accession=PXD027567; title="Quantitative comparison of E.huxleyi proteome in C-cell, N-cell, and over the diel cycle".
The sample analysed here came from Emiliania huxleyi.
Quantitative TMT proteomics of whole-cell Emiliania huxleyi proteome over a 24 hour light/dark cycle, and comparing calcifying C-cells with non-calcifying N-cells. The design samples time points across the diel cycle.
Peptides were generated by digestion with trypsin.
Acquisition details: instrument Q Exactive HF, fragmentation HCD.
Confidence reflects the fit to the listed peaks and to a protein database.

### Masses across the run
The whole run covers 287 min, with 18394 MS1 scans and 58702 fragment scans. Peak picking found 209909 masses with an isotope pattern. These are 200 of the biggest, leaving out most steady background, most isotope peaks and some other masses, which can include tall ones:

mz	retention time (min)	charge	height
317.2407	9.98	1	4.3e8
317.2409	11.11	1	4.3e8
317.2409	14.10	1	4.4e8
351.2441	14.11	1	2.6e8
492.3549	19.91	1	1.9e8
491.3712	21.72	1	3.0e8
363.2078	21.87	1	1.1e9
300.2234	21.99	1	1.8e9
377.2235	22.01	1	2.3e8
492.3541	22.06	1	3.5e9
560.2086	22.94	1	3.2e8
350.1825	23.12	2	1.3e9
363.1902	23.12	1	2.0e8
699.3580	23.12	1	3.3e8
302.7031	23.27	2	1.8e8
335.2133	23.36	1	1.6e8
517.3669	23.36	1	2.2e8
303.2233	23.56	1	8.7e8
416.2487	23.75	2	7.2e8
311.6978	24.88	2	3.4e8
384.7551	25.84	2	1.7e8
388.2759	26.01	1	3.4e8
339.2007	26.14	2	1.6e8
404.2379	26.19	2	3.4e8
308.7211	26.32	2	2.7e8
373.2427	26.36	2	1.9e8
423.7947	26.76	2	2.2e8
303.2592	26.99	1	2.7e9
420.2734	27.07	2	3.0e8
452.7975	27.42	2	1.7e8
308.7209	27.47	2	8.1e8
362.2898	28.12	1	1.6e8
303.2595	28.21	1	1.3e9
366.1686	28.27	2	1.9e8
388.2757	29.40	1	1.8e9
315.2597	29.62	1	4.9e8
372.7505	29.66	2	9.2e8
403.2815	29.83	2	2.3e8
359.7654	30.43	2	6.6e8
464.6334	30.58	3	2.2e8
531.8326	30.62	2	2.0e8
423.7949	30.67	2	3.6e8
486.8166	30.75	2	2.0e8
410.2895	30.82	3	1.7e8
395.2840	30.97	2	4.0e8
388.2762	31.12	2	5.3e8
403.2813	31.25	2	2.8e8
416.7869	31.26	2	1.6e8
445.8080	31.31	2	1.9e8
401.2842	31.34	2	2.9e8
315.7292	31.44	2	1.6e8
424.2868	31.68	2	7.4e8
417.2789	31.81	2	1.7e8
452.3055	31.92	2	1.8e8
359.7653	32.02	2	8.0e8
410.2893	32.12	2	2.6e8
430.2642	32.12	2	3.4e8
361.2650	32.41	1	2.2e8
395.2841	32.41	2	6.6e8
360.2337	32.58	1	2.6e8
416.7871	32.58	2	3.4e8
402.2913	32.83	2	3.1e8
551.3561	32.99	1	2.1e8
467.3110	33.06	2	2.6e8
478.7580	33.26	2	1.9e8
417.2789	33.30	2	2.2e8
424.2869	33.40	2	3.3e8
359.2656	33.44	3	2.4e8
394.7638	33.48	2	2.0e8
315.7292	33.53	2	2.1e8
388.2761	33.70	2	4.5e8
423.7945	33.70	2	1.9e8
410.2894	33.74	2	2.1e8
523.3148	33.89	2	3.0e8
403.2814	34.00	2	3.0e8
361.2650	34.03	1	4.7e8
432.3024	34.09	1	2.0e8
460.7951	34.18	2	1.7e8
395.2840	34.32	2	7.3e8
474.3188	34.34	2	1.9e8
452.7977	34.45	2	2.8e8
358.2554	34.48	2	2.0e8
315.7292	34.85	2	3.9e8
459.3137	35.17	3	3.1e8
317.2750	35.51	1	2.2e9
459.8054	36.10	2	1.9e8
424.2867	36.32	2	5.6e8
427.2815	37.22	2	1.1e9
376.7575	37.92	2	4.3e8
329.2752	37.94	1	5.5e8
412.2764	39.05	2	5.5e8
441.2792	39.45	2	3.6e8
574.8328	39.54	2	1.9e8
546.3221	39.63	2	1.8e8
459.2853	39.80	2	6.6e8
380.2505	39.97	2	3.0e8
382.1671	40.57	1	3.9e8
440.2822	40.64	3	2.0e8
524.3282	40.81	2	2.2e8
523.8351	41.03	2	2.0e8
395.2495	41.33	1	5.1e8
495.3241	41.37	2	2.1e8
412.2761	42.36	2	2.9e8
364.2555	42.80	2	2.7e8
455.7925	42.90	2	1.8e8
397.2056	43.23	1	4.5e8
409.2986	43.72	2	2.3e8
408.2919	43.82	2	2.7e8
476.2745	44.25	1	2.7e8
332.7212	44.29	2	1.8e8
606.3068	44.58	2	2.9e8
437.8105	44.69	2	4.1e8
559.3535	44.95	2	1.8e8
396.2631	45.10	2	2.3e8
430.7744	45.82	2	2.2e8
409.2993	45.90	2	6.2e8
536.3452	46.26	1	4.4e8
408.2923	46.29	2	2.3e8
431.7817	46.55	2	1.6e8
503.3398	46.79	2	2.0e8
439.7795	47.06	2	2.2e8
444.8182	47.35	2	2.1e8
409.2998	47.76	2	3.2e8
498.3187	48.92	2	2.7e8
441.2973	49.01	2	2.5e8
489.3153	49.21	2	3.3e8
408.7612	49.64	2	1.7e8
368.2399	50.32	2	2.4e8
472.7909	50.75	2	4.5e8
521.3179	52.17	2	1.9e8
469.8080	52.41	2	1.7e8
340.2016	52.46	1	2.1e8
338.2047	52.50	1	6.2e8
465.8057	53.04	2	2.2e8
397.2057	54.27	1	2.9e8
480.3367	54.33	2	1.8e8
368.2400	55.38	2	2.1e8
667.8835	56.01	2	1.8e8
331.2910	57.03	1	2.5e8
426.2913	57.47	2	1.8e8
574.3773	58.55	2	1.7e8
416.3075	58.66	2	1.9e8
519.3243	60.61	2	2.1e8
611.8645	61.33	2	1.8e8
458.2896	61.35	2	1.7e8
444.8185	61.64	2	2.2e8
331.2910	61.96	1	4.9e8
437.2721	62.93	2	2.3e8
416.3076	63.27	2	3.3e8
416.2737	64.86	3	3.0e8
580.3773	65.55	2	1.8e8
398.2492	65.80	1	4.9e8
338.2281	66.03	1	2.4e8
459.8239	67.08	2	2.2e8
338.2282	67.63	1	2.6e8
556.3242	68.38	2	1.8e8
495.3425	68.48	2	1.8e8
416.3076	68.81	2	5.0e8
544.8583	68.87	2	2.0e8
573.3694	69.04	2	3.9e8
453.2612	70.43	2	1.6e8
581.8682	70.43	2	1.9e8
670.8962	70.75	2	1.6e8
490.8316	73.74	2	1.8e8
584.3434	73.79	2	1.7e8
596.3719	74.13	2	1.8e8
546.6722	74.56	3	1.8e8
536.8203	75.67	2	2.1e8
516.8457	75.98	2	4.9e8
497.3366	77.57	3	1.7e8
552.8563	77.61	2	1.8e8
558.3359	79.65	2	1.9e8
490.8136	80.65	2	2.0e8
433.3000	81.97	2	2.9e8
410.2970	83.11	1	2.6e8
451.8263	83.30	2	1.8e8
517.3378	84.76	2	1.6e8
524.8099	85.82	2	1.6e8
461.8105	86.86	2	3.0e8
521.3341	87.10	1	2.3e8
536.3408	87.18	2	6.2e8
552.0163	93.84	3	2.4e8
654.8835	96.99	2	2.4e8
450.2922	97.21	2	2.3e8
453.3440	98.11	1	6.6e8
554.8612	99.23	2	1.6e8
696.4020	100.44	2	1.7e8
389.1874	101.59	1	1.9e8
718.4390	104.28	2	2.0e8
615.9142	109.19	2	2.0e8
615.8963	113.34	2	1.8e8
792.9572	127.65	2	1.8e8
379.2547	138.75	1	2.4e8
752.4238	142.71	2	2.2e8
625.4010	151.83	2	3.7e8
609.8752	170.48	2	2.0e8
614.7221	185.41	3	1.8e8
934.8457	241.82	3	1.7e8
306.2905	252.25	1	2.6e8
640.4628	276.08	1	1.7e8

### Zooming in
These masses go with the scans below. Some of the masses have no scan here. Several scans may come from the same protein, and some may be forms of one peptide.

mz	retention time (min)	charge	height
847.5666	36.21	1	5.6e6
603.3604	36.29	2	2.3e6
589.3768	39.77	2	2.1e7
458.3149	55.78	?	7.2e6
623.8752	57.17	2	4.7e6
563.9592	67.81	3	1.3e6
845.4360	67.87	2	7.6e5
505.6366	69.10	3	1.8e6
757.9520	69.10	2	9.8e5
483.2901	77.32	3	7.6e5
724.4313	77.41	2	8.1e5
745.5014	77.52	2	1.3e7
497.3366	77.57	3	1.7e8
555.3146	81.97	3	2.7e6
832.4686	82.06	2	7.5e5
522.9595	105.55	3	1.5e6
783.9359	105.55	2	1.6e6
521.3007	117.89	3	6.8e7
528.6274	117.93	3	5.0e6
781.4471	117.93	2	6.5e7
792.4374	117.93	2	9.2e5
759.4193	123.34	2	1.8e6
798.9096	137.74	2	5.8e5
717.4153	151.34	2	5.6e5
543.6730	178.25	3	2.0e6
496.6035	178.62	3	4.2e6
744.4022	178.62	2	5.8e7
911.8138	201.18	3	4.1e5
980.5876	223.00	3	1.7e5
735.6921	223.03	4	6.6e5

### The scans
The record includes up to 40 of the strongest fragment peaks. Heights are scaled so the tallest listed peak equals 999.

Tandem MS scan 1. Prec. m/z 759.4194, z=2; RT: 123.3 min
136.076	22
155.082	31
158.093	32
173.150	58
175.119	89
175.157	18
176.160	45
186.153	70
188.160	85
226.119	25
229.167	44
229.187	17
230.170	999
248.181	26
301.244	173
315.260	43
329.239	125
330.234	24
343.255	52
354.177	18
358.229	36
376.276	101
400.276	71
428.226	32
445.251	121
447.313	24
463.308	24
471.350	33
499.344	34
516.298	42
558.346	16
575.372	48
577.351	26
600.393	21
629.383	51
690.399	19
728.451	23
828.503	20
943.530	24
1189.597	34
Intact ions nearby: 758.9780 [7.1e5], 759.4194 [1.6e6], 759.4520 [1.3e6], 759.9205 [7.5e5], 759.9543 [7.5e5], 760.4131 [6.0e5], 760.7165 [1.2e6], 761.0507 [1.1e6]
Peptide: (+229.16)-VPGAQYLDNGVR (90%)
Annotation:
136.076  Imm-Y
158.093  y1-NH3
175.119  y1
226.119  PGA internal
230.170  tag ion
301.244  a1
329.239  b1
354.177  PGAQ internal
428.226  y4-NH3
445.251  y4
1189.597  y11

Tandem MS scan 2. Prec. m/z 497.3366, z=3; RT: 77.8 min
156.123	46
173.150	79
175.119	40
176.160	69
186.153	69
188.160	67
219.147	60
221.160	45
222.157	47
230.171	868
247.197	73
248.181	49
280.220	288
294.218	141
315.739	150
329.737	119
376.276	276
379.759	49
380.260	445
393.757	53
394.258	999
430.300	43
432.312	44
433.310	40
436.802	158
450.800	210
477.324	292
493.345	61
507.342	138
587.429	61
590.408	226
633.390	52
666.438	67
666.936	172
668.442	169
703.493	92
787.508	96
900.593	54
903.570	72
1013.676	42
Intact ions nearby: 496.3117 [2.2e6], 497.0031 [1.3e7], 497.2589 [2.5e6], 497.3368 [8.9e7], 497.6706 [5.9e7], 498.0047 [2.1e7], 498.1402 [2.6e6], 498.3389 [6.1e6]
Peptide: (+229.16)-K(+229.16)AEILTK(+229.16) (99%)
Annotation:
230.171  tag ion
294.218  b1 2+
329.737  b2 2+
376.276  y1
394.258  b3 2+
450.800  b4 2+
477.324  y2
507.342  b5 2+
587.429  b1
590.408  y3
703.493  y4
787.508  b3
900.593  b4
903.570  y6
1013.676  b5

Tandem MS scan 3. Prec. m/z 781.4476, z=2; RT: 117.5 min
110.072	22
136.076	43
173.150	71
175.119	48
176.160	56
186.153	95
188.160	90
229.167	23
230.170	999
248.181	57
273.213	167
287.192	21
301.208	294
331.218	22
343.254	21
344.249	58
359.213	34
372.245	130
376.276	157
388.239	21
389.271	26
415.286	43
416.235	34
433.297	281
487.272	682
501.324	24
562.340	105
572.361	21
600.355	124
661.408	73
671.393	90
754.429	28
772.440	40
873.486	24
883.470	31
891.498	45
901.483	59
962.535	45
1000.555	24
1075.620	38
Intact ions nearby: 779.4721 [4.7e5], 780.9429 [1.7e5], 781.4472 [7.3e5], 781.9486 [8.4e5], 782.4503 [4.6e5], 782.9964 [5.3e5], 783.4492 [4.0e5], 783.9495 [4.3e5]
Peptide: (+229.16)-AADIATEVEGK(+229.16) (99%)
Annotation:
230.170  tag ion
273.213  a1
301.208  b1
344.249  a2
372.245  b2
376.276  y1
415.286  y2-H2O
433.297  y2
487.272  b3
562.340  y3
572.361  a4
600.355  b4
661.408  y4
671.393  b5
754.429  b6-H2O
772.440  b6
873.486  y6-H2O
883.470  b7-H2O
891.498  y6
901.483  b7
962.535  y7
1000.555  b8
1075.620  y8

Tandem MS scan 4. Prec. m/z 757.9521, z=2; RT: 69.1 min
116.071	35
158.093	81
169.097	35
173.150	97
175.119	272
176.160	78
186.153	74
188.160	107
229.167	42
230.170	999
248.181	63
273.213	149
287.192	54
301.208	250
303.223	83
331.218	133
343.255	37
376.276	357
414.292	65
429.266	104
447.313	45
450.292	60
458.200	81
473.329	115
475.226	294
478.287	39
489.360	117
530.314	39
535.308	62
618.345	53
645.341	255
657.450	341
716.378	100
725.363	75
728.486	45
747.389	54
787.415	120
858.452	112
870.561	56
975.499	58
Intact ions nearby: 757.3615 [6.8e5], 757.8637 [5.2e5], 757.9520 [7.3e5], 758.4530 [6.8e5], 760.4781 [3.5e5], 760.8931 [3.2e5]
Peptide: (+229.16)-AQTDAAAPALK(+229.16) (99%)
Annotation:
169.097  AP internal
230.170  tag ion
273.213  a1
301.208  b1
376.276  y1
429.266  b2
489.360  y2
530.314  b3
535.308  y9-NH3 2+
645.341  b4
657.450  y4
716.378  b5
728.486  y5
787.415  b6
858.452  b7
870.561  y7

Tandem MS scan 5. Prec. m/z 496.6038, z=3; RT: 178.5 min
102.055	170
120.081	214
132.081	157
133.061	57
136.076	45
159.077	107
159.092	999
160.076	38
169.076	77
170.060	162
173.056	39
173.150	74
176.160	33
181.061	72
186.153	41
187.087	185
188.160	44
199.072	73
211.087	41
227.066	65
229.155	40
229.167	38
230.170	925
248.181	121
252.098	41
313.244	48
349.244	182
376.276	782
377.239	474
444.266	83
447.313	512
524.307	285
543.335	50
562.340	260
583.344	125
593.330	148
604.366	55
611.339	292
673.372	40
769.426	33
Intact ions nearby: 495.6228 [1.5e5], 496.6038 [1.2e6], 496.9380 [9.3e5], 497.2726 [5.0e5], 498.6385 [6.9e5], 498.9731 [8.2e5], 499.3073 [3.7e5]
Peptide: (+229.16)-FFSWEDAK(+229.16) (99%)
Annotation:
102.055  Imm-E
120.081  Imm-F
159.092  Imm-W
230.170  tag ion
349.244  a1
376.276  y1
377.239  b1
447.313  y2
524.307  b2
562.340  y3
583.344  a3
593.330  b3-H2O
611.339  b3
673.372  y4-H2O

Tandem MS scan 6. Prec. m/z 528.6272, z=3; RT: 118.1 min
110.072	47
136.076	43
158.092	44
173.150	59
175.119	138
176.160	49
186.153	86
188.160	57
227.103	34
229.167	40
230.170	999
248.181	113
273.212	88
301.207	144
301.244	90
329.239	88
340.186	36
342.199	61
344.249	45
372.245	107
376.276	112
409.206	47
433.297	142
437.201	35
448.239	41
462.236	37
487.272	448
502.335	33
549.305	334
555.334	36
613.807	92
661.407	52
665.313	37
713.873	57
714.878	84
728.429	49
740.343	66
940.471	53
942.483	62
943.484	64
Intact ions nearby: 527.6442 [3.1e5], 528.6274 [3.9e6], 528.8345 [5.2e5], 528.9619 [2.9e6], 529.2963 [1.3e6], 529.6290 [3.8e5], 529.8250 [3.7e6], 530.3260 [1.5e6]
Against scan 3, the neutral mass is about 21.98 Da heavier. The peaks in common include that scan's b1, b2, b3, y1, y2 and y4.
Peptide: (+229.16)-AADIATEVEGK(+229.16) and a sodium ion in place of a proton (+21.982 Da), position not fixed by the fragments (90%)
Annotation:
230.170  tag ion
273.212  a1
301.207  b1
344.249  a2
372.245  b2
376.276  y1
433.297  y2
437.201  IATE(+21.98) internal
448.239  y6-H2O 2+
487.272  b3
549.305  y8 2+
661.407  y4

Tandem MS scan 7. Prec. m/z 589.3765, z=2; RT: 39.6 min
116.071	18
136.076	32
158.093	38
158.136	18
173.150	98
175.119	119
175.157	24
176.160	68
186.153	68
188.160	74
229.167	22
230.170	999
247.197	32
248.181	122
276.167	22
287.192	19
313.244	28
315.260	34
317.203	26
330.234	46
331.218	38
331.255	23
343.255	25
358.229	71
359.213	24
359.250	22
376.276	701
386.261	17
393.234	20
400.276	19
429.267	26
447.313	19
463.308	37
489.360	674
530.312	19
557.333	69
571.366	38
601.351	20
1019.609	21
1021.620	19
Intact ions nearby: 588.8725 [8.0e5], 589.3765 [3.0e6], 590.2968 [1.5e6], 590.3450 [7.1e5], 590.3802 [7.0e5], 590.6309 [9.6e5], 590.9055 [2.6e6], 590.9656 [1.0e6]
Peptide: (+229.16)-QATALSK(+229.16) at M+1 (99%)
Annotation:
230.170  tag ion
330.234  a1
358.229  b1
359.250  y1-NH3
376.276  y1
429.267  b2
463.308  y2
530.312  b3
601.351  b4

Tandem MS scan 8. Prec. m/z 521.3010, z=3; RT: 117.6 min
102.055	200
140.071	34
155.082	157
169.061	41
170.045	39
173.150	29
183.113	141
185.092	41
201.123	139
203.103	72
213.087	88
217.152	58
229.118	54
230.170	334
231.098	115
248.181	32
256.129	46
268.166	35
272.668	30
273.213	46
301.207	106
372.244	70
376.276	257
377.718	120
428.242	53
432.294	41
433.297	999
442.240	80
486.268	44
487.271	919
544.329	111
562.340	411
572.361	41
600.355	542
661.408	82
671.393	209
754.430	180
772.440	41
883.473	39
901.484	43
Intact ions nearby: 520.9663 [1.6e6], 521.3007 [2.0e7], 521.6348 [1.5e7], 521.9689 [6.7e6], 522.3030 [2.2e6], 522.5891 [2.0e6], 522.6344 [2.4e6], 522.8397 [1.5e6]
The same neutral mass as scan 3, at another charge and at about the same time. The peaks in common include that scan's b4, b5, b6, b7, y1, y2, y3 and y4.
Peptide: (+229.16)-AADIATEVEGK(+229.16) (99%)
Annotation:
102.055  Imm-E
201.123  DI-CO internal
203.103  TE-CO internal
213.087  TE-H2O internal
217.152  y2 2+
229.118  DI internal
230.170  tag ion
231.098  TE internal
272.668  y3-H2O 2+
273.213  a1
301.207  b1
372.244  b2
376.276  y1
433.297  y2
487.271  b3
544.329  y3-H2O
562.340  y3
572.361  a4
600.355  b4
661.408  y4
671.393  b5
754.430  b6-H2O
772.440  b6
883.473  b7-H2O
901.484  b7

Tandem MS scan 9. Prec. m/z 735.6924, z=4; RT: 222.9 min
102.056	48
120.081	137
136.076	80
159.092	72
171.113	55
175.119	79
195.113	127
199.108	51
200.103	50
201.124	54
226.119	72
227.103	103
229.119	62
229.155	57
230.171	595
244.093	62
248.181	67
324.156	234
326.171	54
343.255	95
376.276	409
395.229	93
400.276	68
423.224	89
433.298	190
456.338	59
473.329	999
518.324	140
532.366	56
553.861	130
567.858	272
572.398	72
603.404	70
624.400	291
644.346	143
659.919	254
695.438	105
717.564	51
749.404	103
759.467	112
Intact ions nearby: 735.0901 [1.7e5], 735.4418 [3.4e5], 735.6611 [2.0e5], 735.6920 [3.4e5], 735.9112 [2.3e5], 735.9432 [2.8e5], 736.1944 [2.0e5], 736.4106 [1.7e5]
Peptide: (+229.16)-K(+229.16)FPFGVLAAQPPEVAQDLVPK(+229.16) at M+1 (90%)
Annotation:
102.056  Imm-E
120.081  Imm-F
171.113  VA internal
195.113  PP internal
199.108  PE-CO internal
200.103  AQ internal
201.124  EV-CO internal
226.119  QP internal
227.103  PE internal
229.119  EV internal
230.171  tag ion
244.093  QD internal
324.156  PPE internal
326.171  PEV internal
376.276  y1
423.224  PPEV internal
473.329  y2
518.324  b5 2+
567.858  b6 2+
572.398  y3
624.400  b7 2+
659.919  b8 2+
695.438  b9 2+
759.467  b10 2+

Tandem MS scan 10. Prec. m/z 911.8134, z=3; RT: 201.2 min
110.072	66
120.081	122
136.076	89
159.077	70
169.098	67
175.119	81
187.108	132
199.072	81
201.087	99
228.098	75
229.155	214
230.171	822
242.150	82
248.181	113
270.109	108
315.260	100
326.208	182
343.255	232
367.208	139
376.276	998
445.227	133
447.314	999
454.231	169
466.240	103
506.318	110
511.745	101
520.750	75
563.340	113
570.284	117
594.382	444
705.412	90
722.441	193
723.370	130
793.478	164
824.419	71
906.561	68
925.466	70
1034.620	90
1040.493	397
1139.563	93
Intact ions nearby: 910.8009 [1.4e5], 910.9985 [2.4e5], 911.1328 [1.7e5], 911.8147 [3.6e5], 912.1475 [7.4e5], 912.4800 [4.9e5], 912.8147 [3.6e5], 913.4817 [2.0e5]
Peptide: (+229.16)-IYGC(+57.02)TTDVSSAESVGALAQFAK(+229.16) (99%)
Annotation:
120.081  Imm-F
136.076  Imm-Y
159.077  SA internal
169.098  VS-H2O internal
187.108  VS internal
201.087  AE internal
230.171  tag ion
242.150  GAL internal
315.260  a1
343.255  b1
376.276  y1
447.314  y2
506.318  b2
563.340  b3
594.382  y3
705.412  y4-NH3
722.441  y4
723.370  b4
793.478  y5
824.419  b5
906.561  y6
925.466  b6
1034.620  y8
1040.493  b7
1139.563  b8

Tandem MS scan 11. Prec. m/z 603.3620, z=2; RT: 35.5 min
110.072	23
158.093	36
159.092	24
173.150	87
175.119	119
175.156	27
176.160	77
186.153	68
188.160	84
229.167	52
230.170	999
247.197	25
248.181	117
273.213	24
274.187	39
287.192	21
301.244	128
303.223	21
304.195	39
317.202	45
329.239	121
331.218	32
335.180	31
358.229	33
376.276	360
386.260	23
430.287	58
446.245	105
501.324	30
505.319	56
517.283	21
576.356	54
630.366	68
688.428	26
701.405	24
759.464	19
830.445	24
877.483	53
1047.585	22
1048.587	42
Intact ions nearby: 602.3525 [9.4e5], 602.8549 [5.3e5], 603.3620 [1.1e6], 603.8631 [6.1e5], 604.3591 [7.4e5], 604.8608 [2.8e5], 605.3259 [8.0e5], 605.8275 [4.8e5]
Peptide: (+229.16)-VTAEAEK(+229.16) (99%)
Annotation:
230.170  tag ion
301.244  a1
329.239  b1
376.276  y1
430.287  b2
501.324  b3
505.319  y2
576.356  y3
630.366  b4
701.405  b5
830.445  b6
877.483  y6

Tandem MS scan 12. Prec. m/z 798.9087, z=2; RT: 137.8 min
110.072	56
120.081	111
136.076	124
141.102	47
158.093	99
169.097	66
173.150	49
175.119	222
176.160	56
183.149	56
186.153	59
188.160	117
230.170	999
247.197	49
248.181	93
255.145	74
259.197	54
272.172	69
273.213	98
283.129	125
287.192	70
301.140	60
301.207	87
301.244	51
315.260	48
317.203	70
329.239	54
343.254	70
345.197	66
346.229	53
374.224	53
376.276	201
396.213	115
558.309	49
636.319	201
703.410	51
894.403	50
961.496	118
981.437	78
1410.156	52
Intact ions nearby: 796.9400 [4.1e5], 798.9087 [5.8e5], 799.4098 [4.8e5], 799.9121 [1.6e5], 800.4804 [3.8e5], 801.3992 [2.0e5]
Peptide: (+229.16)-GSFDEESLLGGTR (99%)
Annotation:
120.081  Imm-F
158.093  y1-NH3
175.119  y1
230.170  tag ion
259.197  a1
287.192  b1
346.229  a2
374.224  b2
636.319  b4
703.410  y7
894.403  b6
961.496  y9
981.437  b7

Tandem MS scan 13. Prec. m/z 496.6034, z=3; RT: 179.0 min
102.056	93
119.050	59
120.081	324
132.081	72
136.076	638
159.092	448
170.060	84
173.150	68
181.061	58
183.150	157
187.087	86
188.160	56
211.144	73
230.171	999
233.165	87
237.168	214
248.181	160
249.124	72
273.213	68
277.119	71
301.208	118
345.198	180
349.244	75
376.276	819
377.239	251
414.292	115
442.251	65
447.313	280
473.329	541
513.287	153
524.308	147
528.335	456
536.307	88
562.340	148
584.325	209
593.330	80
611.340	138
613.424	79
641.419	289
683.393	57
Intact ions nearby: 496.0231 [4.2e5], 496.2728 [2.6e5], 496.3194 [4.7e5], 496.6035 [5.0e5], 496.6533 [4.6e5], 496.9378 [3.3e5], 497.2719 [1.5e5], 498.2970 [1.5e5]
Same precursor as scan 5. Shared peaks include that scan's b1, b2, b3, y1, y2 and y3.
Peptide: (+229.16)-FFSWEDAK(+229.16) (99%)
Annotation:
102.056  Imm-E
120.081  Imm-F
159.092  Imm-W
230.171  tag ion
349.244  a1
376.276  y1
377.239  b1
447.313  y2
524.308  b2
562.340  y3
593.330  b3-H2O
611.340  b3

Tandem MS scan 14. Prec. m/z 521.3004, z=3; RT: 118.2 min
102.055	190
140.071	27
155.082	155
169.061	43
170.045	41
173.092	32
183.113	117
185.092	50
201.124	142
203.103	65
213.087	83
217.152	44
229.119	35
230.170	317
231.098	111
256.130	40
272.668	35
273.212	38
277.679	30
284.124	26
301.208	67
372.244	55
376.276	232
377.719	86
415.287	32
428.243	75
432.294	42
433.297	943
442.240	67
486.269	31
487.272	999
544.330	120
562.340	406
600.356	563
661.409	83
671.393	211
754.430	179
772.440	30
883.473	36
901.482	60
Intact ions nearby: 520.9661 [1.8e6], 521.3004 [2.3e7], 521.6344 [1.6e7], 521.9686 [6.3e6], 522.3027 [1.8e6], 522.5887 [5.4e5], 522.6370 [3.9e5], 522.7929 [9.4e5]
The same neutral mass as scan 3, at another charge. Shared peaks include scan 3's b4, b5, b6, b7, y1, y2, y3 and y4.
Peptide: (+229.16)-AADIATEVEGK(+229.16) (99%)
Annotation:
102.055  Imm-E
155.082  AT-H2O internal
173.092  AT internal
201.124  DI-CO internal
203.103  TE-CO internal
213.087  TE-H2O internal
217.152  y2 2+
229.119  DI internal
230.170  tag ion
231.098  TE internal
272.668  y3-H2O 2+
273.212  a1
301.208  b1
372.244  b2
376.276  y1
415.287  y2-H2O
433.297  y2
487.272  b3
544.330  y3-H2O
562.340  y3
600.356  b4
661.409  y4
671.393  b5
754.430  b6-H2O
772.440  b6
883.473  b7-H2O
901.482  b7

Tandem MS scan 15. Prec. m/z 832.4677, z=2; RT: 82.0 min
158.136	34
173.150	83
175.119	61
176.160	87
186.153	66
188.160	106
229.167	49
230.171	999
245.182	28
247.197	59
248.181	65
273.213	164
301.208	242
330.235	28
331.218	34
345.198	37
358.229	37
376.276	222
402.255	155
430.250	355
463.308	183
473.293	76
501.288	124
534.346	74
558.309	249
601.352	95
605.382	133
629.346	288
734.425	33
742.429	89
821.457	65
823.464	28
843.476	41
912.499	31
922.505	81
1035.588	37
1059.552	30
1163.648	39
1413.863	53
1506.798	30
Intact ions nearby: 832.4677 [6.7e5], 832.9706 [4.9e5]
Peptide: (+229.16)-AEAGALTSEAASK(+229.16) (99%)
Annotation:
230.171  tag ion
273.213  a1
301.208  b1
376.276  y1
402.255  a2
430.250  b2
463.308  y2
473.293  a3
501.288  b3
534.346  y3
558.309  b4
601.352  a5
605.382  y4
629.346  b5
734.425  y5
742.429  b6
821.457  y6
823.464  parent-H2O 2+
843.476  b7
912.499  b8-H2O
922.505  y7
1035.588  y8
1059.552  b9
1163.648  y10

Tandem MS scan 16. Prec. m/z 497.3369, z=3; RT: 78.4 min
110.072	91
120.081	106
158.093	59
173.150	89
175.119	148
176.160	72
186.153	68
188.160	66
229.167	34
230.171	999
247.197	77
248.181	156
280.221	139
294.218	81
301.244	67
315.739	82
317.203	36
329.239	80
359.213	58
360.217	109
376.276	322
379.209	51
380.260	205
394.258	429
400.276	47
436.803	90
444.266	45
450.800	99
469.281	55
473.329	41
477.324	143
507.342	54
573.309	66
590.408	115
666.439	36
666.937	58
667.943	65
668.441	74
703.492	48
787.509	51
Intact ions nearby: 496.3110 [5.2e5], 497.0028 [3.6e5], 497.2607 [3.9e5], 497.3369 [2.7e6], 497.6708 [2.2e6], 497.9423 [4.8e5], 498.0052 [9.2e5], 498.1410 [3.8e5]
Same precursor as scan 2. Shared peaks include that scan's b3, b3 2+, b4 2+, b5 2+, y1, y2, y3 and y4.
Peptide: (+229.16)-K(+229.16)AEILTK(+229.16) (99%)
Annotation:
230.171  tag ion
294.218  b1 2+
376.276  y1
394.258  b3 2+
450.800  b4 2+
477.324  y2
507.342  b5 2+
590.408  y3
703.492  y4
787.509  b3

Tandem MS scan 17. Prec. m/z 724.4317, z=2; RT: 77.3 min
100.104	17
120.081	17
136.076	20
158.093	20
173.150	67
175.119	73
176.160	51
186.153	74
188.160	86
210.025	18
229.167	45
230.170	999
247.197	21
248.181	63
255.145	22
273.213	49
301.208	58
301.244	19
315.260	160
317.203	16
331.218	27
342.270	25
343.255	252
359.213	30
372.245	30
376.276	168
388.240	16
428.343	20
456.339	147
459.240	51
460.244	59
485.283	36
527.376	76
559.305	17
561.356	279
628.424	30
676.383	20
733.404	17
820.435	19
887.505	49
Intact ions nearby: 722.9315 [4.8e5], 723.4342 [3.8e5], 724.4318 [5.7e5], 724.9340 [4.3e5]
Peptide: (+229.16)-ILATSGN(+0.98)GQK(+229.16) (99%)
Annotation:
230.170  tag ion
315.260  a1
343.255  b1
376.276  y1
428.343  a2
456.339  b2
527.376  b3
561.356  y3
628.424  b4
676.383  y4
733.404  y5
820.435  y6
887.505  b7

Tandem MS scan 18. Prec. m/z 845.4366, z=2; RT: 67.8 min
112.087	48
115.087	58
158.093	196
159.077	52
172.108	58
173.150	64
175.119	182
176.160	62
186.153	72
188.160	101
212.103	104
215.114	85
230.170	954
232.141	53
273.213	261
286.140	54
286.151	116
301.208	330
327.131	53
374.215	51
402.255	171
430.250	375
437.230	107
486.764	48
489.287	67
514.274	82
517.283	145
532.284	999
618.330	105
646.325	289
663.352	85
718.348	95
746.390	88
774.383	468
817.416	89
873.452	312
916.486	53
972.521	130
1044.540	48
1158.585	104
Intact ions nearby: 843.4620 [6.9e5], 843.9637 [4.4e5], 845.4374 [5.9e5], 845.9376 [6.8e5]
Peptide: (+229.16)-AESEQVVADASAAGR (99%)
Annotation:
112.087  Imm-R-NH3
158.093  y1-NH3
159.077  AS internal
175.119  y1
215.114  y2-NH3
230.170  tag ion
232.141  y2
273.213  a1
286.140  VAD internal
286.151  y3-NH3
301.208  b1
374.215  y4
402.255  a2
430.250  b2
489.287  a3
514.274  y6-H2O
517.283  b3
532.284  y6
618.330  a4
646.325  b4
718.348  y8
746.390  a5
774.383  b5
817.416  y9
873.452  b6
916.486  y10
972.521  b7
1044.540  y11
1158.585  b9

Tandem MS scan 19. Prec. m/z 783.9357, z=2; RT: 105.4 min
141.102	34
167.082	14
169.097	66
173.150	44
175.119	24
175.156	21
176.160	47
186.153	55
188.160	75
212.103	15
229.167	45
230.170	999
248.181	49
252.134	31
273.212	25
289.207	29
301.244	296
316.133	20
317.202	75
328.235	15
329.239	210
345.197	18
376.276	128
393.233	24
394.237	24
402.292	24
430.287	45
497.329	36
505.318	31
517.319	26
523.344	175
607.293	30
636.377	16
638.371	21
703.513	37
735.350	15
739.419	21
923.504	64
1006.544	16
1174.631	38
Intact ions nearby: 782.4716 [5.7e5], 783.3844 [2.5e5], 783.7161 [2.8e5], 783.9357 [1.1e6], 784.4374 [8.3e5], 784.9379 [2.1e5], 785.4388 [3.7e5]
Peptide: (+229.16)-VPAM(+15.99)PSTDFK(+229.16) (99%)
Annotation:
230.170  tag ion
301.244  a1
316.133  PAM(+15.99) internal
329.239  b1
376.276  y1
497.329  b3
523.344  y2
638.371  y3
739.419  y4
923.504  y6
1006.544  y7-CH4SO
1174.631  y9-CH4SO

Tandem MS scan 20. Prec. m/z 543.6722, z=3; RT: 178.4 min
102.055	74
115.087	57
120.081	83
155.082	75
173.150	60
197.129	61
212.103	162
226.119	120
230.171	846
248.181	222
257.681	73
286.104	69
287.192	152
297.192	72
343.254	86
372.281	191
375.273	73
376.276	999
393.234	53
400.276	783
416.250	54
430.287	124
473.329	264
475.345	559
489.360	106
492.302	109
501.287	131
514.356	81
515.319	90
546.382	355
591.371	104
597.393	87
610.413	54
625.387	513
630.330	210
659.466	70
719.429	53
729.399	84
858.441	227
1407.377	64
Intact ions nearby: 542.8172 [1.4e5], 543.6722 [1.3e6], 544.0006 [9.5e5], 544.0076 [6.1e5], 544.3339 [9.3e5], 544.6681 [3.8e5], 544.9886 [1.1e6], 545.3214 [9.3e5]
Peptide: (+229.16)-GLPQLTDSLVK(+229.16) (99%)
Annotation:
226.119  PQ internal
230.171  tag ion
287.192  b1
372.281  a2
376.276  y1
400.276  b2
475.345  y2
597.393  a4
625.387  b4

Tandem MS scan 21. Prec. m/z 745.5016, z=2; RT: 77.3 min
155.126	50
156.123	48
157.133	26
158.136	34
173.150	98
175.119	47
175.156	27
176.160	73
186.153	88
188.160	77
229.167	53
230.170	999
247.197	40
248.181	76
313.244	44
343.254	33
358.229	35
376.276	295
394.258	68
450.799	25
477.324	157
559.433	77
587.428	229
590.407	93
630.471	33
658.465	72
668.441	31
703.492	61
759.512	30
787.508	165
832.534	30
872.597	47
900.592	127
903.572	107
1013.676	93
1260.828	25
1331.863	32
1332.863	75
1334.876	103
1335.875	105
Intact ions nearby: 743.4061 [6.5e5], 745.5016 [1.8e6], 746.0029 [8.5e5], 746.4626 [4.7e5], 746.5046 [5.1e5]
Same neutral mass as scan 16, at another charge. Shared peaks include scan 16's b3, b4 2+, y1, y2, y3 and y4.
Peptide: (+229.16)-K(+229.16)AEILTK(+229.16) (99%)
Annotation:
230.170  tag ion
376.276  y1
450.799  b4 2+
477.324  y2
559.433  a1
587.428  b1
590.407  y3
630.471  a2
658.465  b2
703.492  y4
759.512  a3
787.508  b3
832.534  y5
872.597  a4
900.592  b4
903.572  y6
1013.676  b5

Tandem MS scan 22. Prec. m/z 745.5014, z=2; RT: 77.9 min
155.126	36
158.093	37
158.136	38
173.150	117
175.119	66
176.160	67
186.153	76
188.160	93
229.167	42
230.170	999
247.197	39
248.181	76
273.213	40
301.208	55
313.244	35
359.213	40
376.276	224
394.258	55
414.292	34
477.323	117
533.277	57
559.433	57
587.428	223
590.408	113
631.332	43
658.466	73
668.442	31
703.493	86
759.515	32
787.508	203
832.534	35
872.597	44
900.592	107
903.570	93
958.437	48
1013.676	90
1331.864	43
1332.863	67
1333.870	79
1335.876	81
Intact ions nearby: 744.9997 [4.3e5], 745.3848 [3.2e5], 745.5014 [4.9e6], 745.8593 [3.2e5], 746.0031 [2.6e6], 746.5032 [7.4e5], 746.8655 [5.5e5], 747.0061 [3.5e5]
The same neutral mass as scan 2, at another charge and at about the same time. The peaks in common include that scan's b3, b4, b5, y1, y2, y3, y4 and y6.
Peptide: (+229.16)-K(+229.16)AEILTK(+229.16) (99%)
Annotation:
230.170  tag ion
376.276  y1
477.323  y2
559.433  a1
587.428  b1
590.408  y3
658.466  b2
703.493  y4
759.515  a3
787.508  b3
832.534  y5
872.597  a4
900.592  b4
903.570  y6
1013.676  b5

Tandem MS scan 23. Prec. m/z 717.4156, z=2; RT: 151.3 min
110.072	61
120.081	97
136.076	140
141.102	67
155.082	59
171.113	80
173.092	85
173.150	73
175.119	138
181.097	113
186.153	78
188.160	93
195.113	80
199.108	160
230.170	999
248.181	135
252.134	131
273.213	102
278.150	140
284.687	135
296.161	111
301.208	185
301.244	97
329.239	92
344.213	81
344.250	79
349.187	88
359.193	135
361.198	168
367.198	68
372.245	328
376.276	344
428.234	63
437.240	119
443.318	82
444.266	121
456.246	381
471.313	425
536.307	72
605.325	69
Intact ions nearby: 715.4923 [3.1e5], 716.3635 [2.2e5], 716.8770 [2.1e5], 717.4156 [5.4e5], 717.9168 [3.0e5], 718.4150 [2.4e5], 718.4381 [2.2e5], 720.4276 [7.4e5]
Peptide: (+229.16)-AAVPPLEAPPTAA (70%); or other (30%)
Annotation:
230.170  tag ion
273.213  a1
278.150  PPT-H2O internal
296.161  PPT internal
301.208  b1
344.250  a2
359.193  y4
367.198  APPT internal
372.245  b2
437.240  PPLE internal
443.318  a3
456.246  y5
471.313  b3
605.325  PPLEAP internal

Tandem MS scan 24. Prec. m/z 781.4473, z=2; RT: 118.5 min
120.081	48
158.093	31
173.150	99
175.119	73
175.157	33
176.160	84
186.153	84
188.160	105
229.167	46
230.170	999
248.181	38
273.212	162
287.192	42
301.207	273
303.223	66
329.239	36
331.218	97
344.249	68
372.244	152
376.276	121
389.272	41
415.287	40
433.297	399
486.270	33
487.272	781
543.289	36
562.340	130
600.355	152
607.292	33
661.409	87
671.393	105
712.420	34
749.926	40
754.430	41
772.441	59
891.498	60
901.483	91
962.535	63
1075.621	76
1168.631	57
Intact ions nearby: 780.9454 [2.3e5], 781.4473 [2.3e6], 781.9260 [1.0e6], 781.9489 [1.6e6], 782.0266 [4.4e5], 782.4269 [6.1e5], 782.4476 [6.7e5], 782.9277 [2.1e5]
The same precursor as scan 3. Recurring here: scan 3's b7, y1, y2, y3, y4, y6, y7 and y8.
Peptide: (+229.16)-AADIATEVEGK(+229.16) (99%)
Annotation:
230.170  tag ion
273.212  a1
301.207  b1
344.249  a2
372.244  b2
376.276  y1
415.287  y2-H2O
433.297  y2
487.272  b3
562.340  y3
600.355  b4
661.409  y4
671.393  b5
754.430  b6-H2O
772.441  b6
891.498  y6
901.483  b7
962.535  y7
1075.621  y8

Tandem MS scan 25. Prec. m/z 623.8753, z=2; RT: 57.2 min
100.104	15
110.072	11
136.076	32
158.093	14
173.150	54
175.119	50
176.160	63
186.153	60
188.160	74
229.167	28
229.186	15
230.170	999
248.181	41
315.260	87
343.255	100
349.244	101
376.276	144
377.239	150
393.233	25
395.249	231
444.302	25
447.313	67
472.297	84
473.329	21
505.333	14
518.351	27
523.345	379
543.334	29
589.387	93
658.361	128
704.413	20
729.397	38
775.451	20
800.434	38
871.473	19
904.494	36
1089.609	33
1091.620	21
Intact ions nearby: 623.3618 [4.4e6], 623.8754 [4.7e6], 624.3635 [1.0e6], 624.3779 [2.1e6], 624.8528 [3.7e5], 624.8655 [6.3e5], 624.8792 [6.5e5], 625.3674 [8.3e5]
Peptide: (+229.16)-IEADAAAK(+229.16) (99%)
Annotation:
230.170  tag ion
315.260  a1
343.255  b1
376.276  y1
444.302  a2
447.313  y2
472.297  b2
518.351  y3
543.334  b3
589.387  y4
658.361  b4
704.413  y5
729.397  b5
775.451  y6
800.434  b6
871.473  b7
904.494  y7

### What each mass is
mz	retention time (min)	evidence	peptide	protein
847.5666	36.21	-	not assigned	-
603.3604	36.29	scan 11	(+229.16)-VTAEAEK(+229.16)	Uncharacterized protein (R1EGQ9)
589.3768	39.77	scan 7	(+229.16)-QATALSK(+229.16) at M+1	Uncharacterized protein (R1EGQ9)
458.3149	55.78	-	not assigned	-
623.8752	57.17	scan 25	(+229.16)-IEADAAAK(+229.16)	Uncharacterized protein (R1EGQ9)
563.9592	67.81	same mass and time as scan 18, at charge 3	(+229.16)-AESEQVVADASAAGR	Uncharacterized protein (R1EGQ9)
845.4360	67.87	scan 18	(+229.16)-AESEQVVADASAAGR	Uncharacterized protein (R1EGQ9)
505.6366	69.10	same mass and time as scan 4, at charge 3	(+229.16)-AQTDAAAPALK(+229.16)	Uncharacterized protein (R1EGQ9)
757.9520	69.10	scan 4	(+229.16)-AQTDAAAPALK(+229.16)	Uncharacterized protein (R1EGQ9)
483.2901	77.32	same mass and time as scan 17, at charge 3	(+229.16)-ILATSGN(+0.98)GQK(+229.16)	Uncharacterized protein (A0A7S3TBX4)
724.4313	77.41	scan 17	(+229.16)-ILATSGN(+0.98)GQK(+229.16)	Uncharacterized protein (A0A7S3TBX4)
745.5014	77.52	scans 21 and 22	(+229.16)-K(+229.16)AEILTK(+229.16)	methionine adenosyltransferase (A0A7S3RWI7)
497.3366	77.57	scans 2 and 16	(+229.16)-K(+229.16)AEILTK(+229.16)	methionine adenosyltransferase (A0A7S3RWI7)
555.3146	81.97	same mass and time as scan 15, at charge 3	(+229.16)-AEAGALTSEAASK(+229.16)	Uncharacterized protein (R1EGQ9)
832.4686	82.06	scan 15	(+229.16)-AEAGALTSEAASK(+229.16)	Uncharacterized protein (R1EGQ9)
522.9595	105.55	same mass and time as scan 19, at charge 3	(+229.16)-VPAM(+15.99)PSTDFK(+229.16)	Uncharacterized protein (R1EGQ9)
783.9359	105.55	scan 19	(+229.16)-VPAM(+15.99)PSTDFK(+229.16)	Uncharacterized protein (R1EGQ9)
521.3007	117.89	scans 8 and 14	(+229.16)-AADIATEVEGK(+229.16)	methionine adenosyltransferase (A0A7S3RWI7)
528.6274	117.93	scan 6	(+229.16)-AADIATEVEGK(+229.16) + a sodium ion in place of a proton (+21.982 Da) (site open)	methionine adenosyltransferase (A0A7S3RWI7)
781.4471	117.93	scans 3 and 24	(+229.16)-AADIATEVEGK(+229.16)	methionine adenosyltransferase (A0A7S3RWI7)
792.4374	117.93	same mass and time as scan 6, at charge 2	(+229.16)-AADIATEVEGK(+229.16), carrying a sodium ion in place of a proton (+21.982 Da) at an undetermined site	methionine adenosyltransferase (A0A7S3RWI7)
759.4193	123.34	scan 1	(+229.16)-VPGAQYLDNGVR	Uncharacterized protein (A0A7S3TBX4)
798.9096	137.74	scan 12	(+229.16)-GSFDEESLLGGTR	SAM domain-containing protein (A0A7S3WCJ5)
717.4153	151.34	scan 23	(+229.16)-AAVPPLEAPPTAA (uncertain)	SAM domain-containing protein (A0A7S3WCJ5), if the peptide is right
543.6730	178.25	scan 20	(+229.16)-GLPQLTDSLVK(+229.16)	Uncharacterized protein (A0A7S3TBX4)
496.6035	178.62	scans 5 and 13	(+229.16)-FFSWEDAK(+229.16)	methionine adenosyltransferase (A0A7S3RWI7)
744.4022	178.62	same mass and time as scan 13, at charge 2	(+229.16)-FFSWEDAK(+229.16)	methionine adenosyltransferase (A0A7S3RWI7)
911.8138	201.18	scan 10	(+229.16)-IYGC(+57.02)TTDVSSAESVGALAQFAK(+229.16)	Uncharacterized protein (A0A7S3TBX4)
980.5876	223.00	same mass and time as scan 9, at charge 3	(+229.16)-K(+229.16)FPFGVLAAQPPEVAQDLVPK(+229.16) at M+1	Uncharacterized protein (A0A7S3TBX4)
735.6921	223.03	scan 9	(+229.16)-K(+229.16)FPFGVLAAQPPEVAQDLVPK(+229.16) at M+1	Uncharacterized protein (A0A7S3TBX4)

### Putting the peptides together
- Scans 1, 9, 10, 17 and 20: 5 peptides of Uncharacterized protein (EHUX00137_LOCUS35693, A0A7S3TBX4). These scans cover residues 114-135, 222-232, 277-307 and 342-353 of its 356 residues.
- Scans 2, 3, 5, 6, 8, 13, 14, 16, 21, 22 and 24: 3 peptides of methionine adenosyltransferase (EHUX00137_LOCUS9428, A0A7S3RWI7). These scans cover residues 456-463 and 473-490 of its 493 residues.
- Scans 4, 7, 11, 15, 18, 19 and 25: 7 peptides of Uncharacterized protein (EMIHUDRAFT_208792, R1EGQ9). These scans cover residues 136-146, 212-221, 272-286, 294-306, 435-442 and 446-459 of its 504 residues.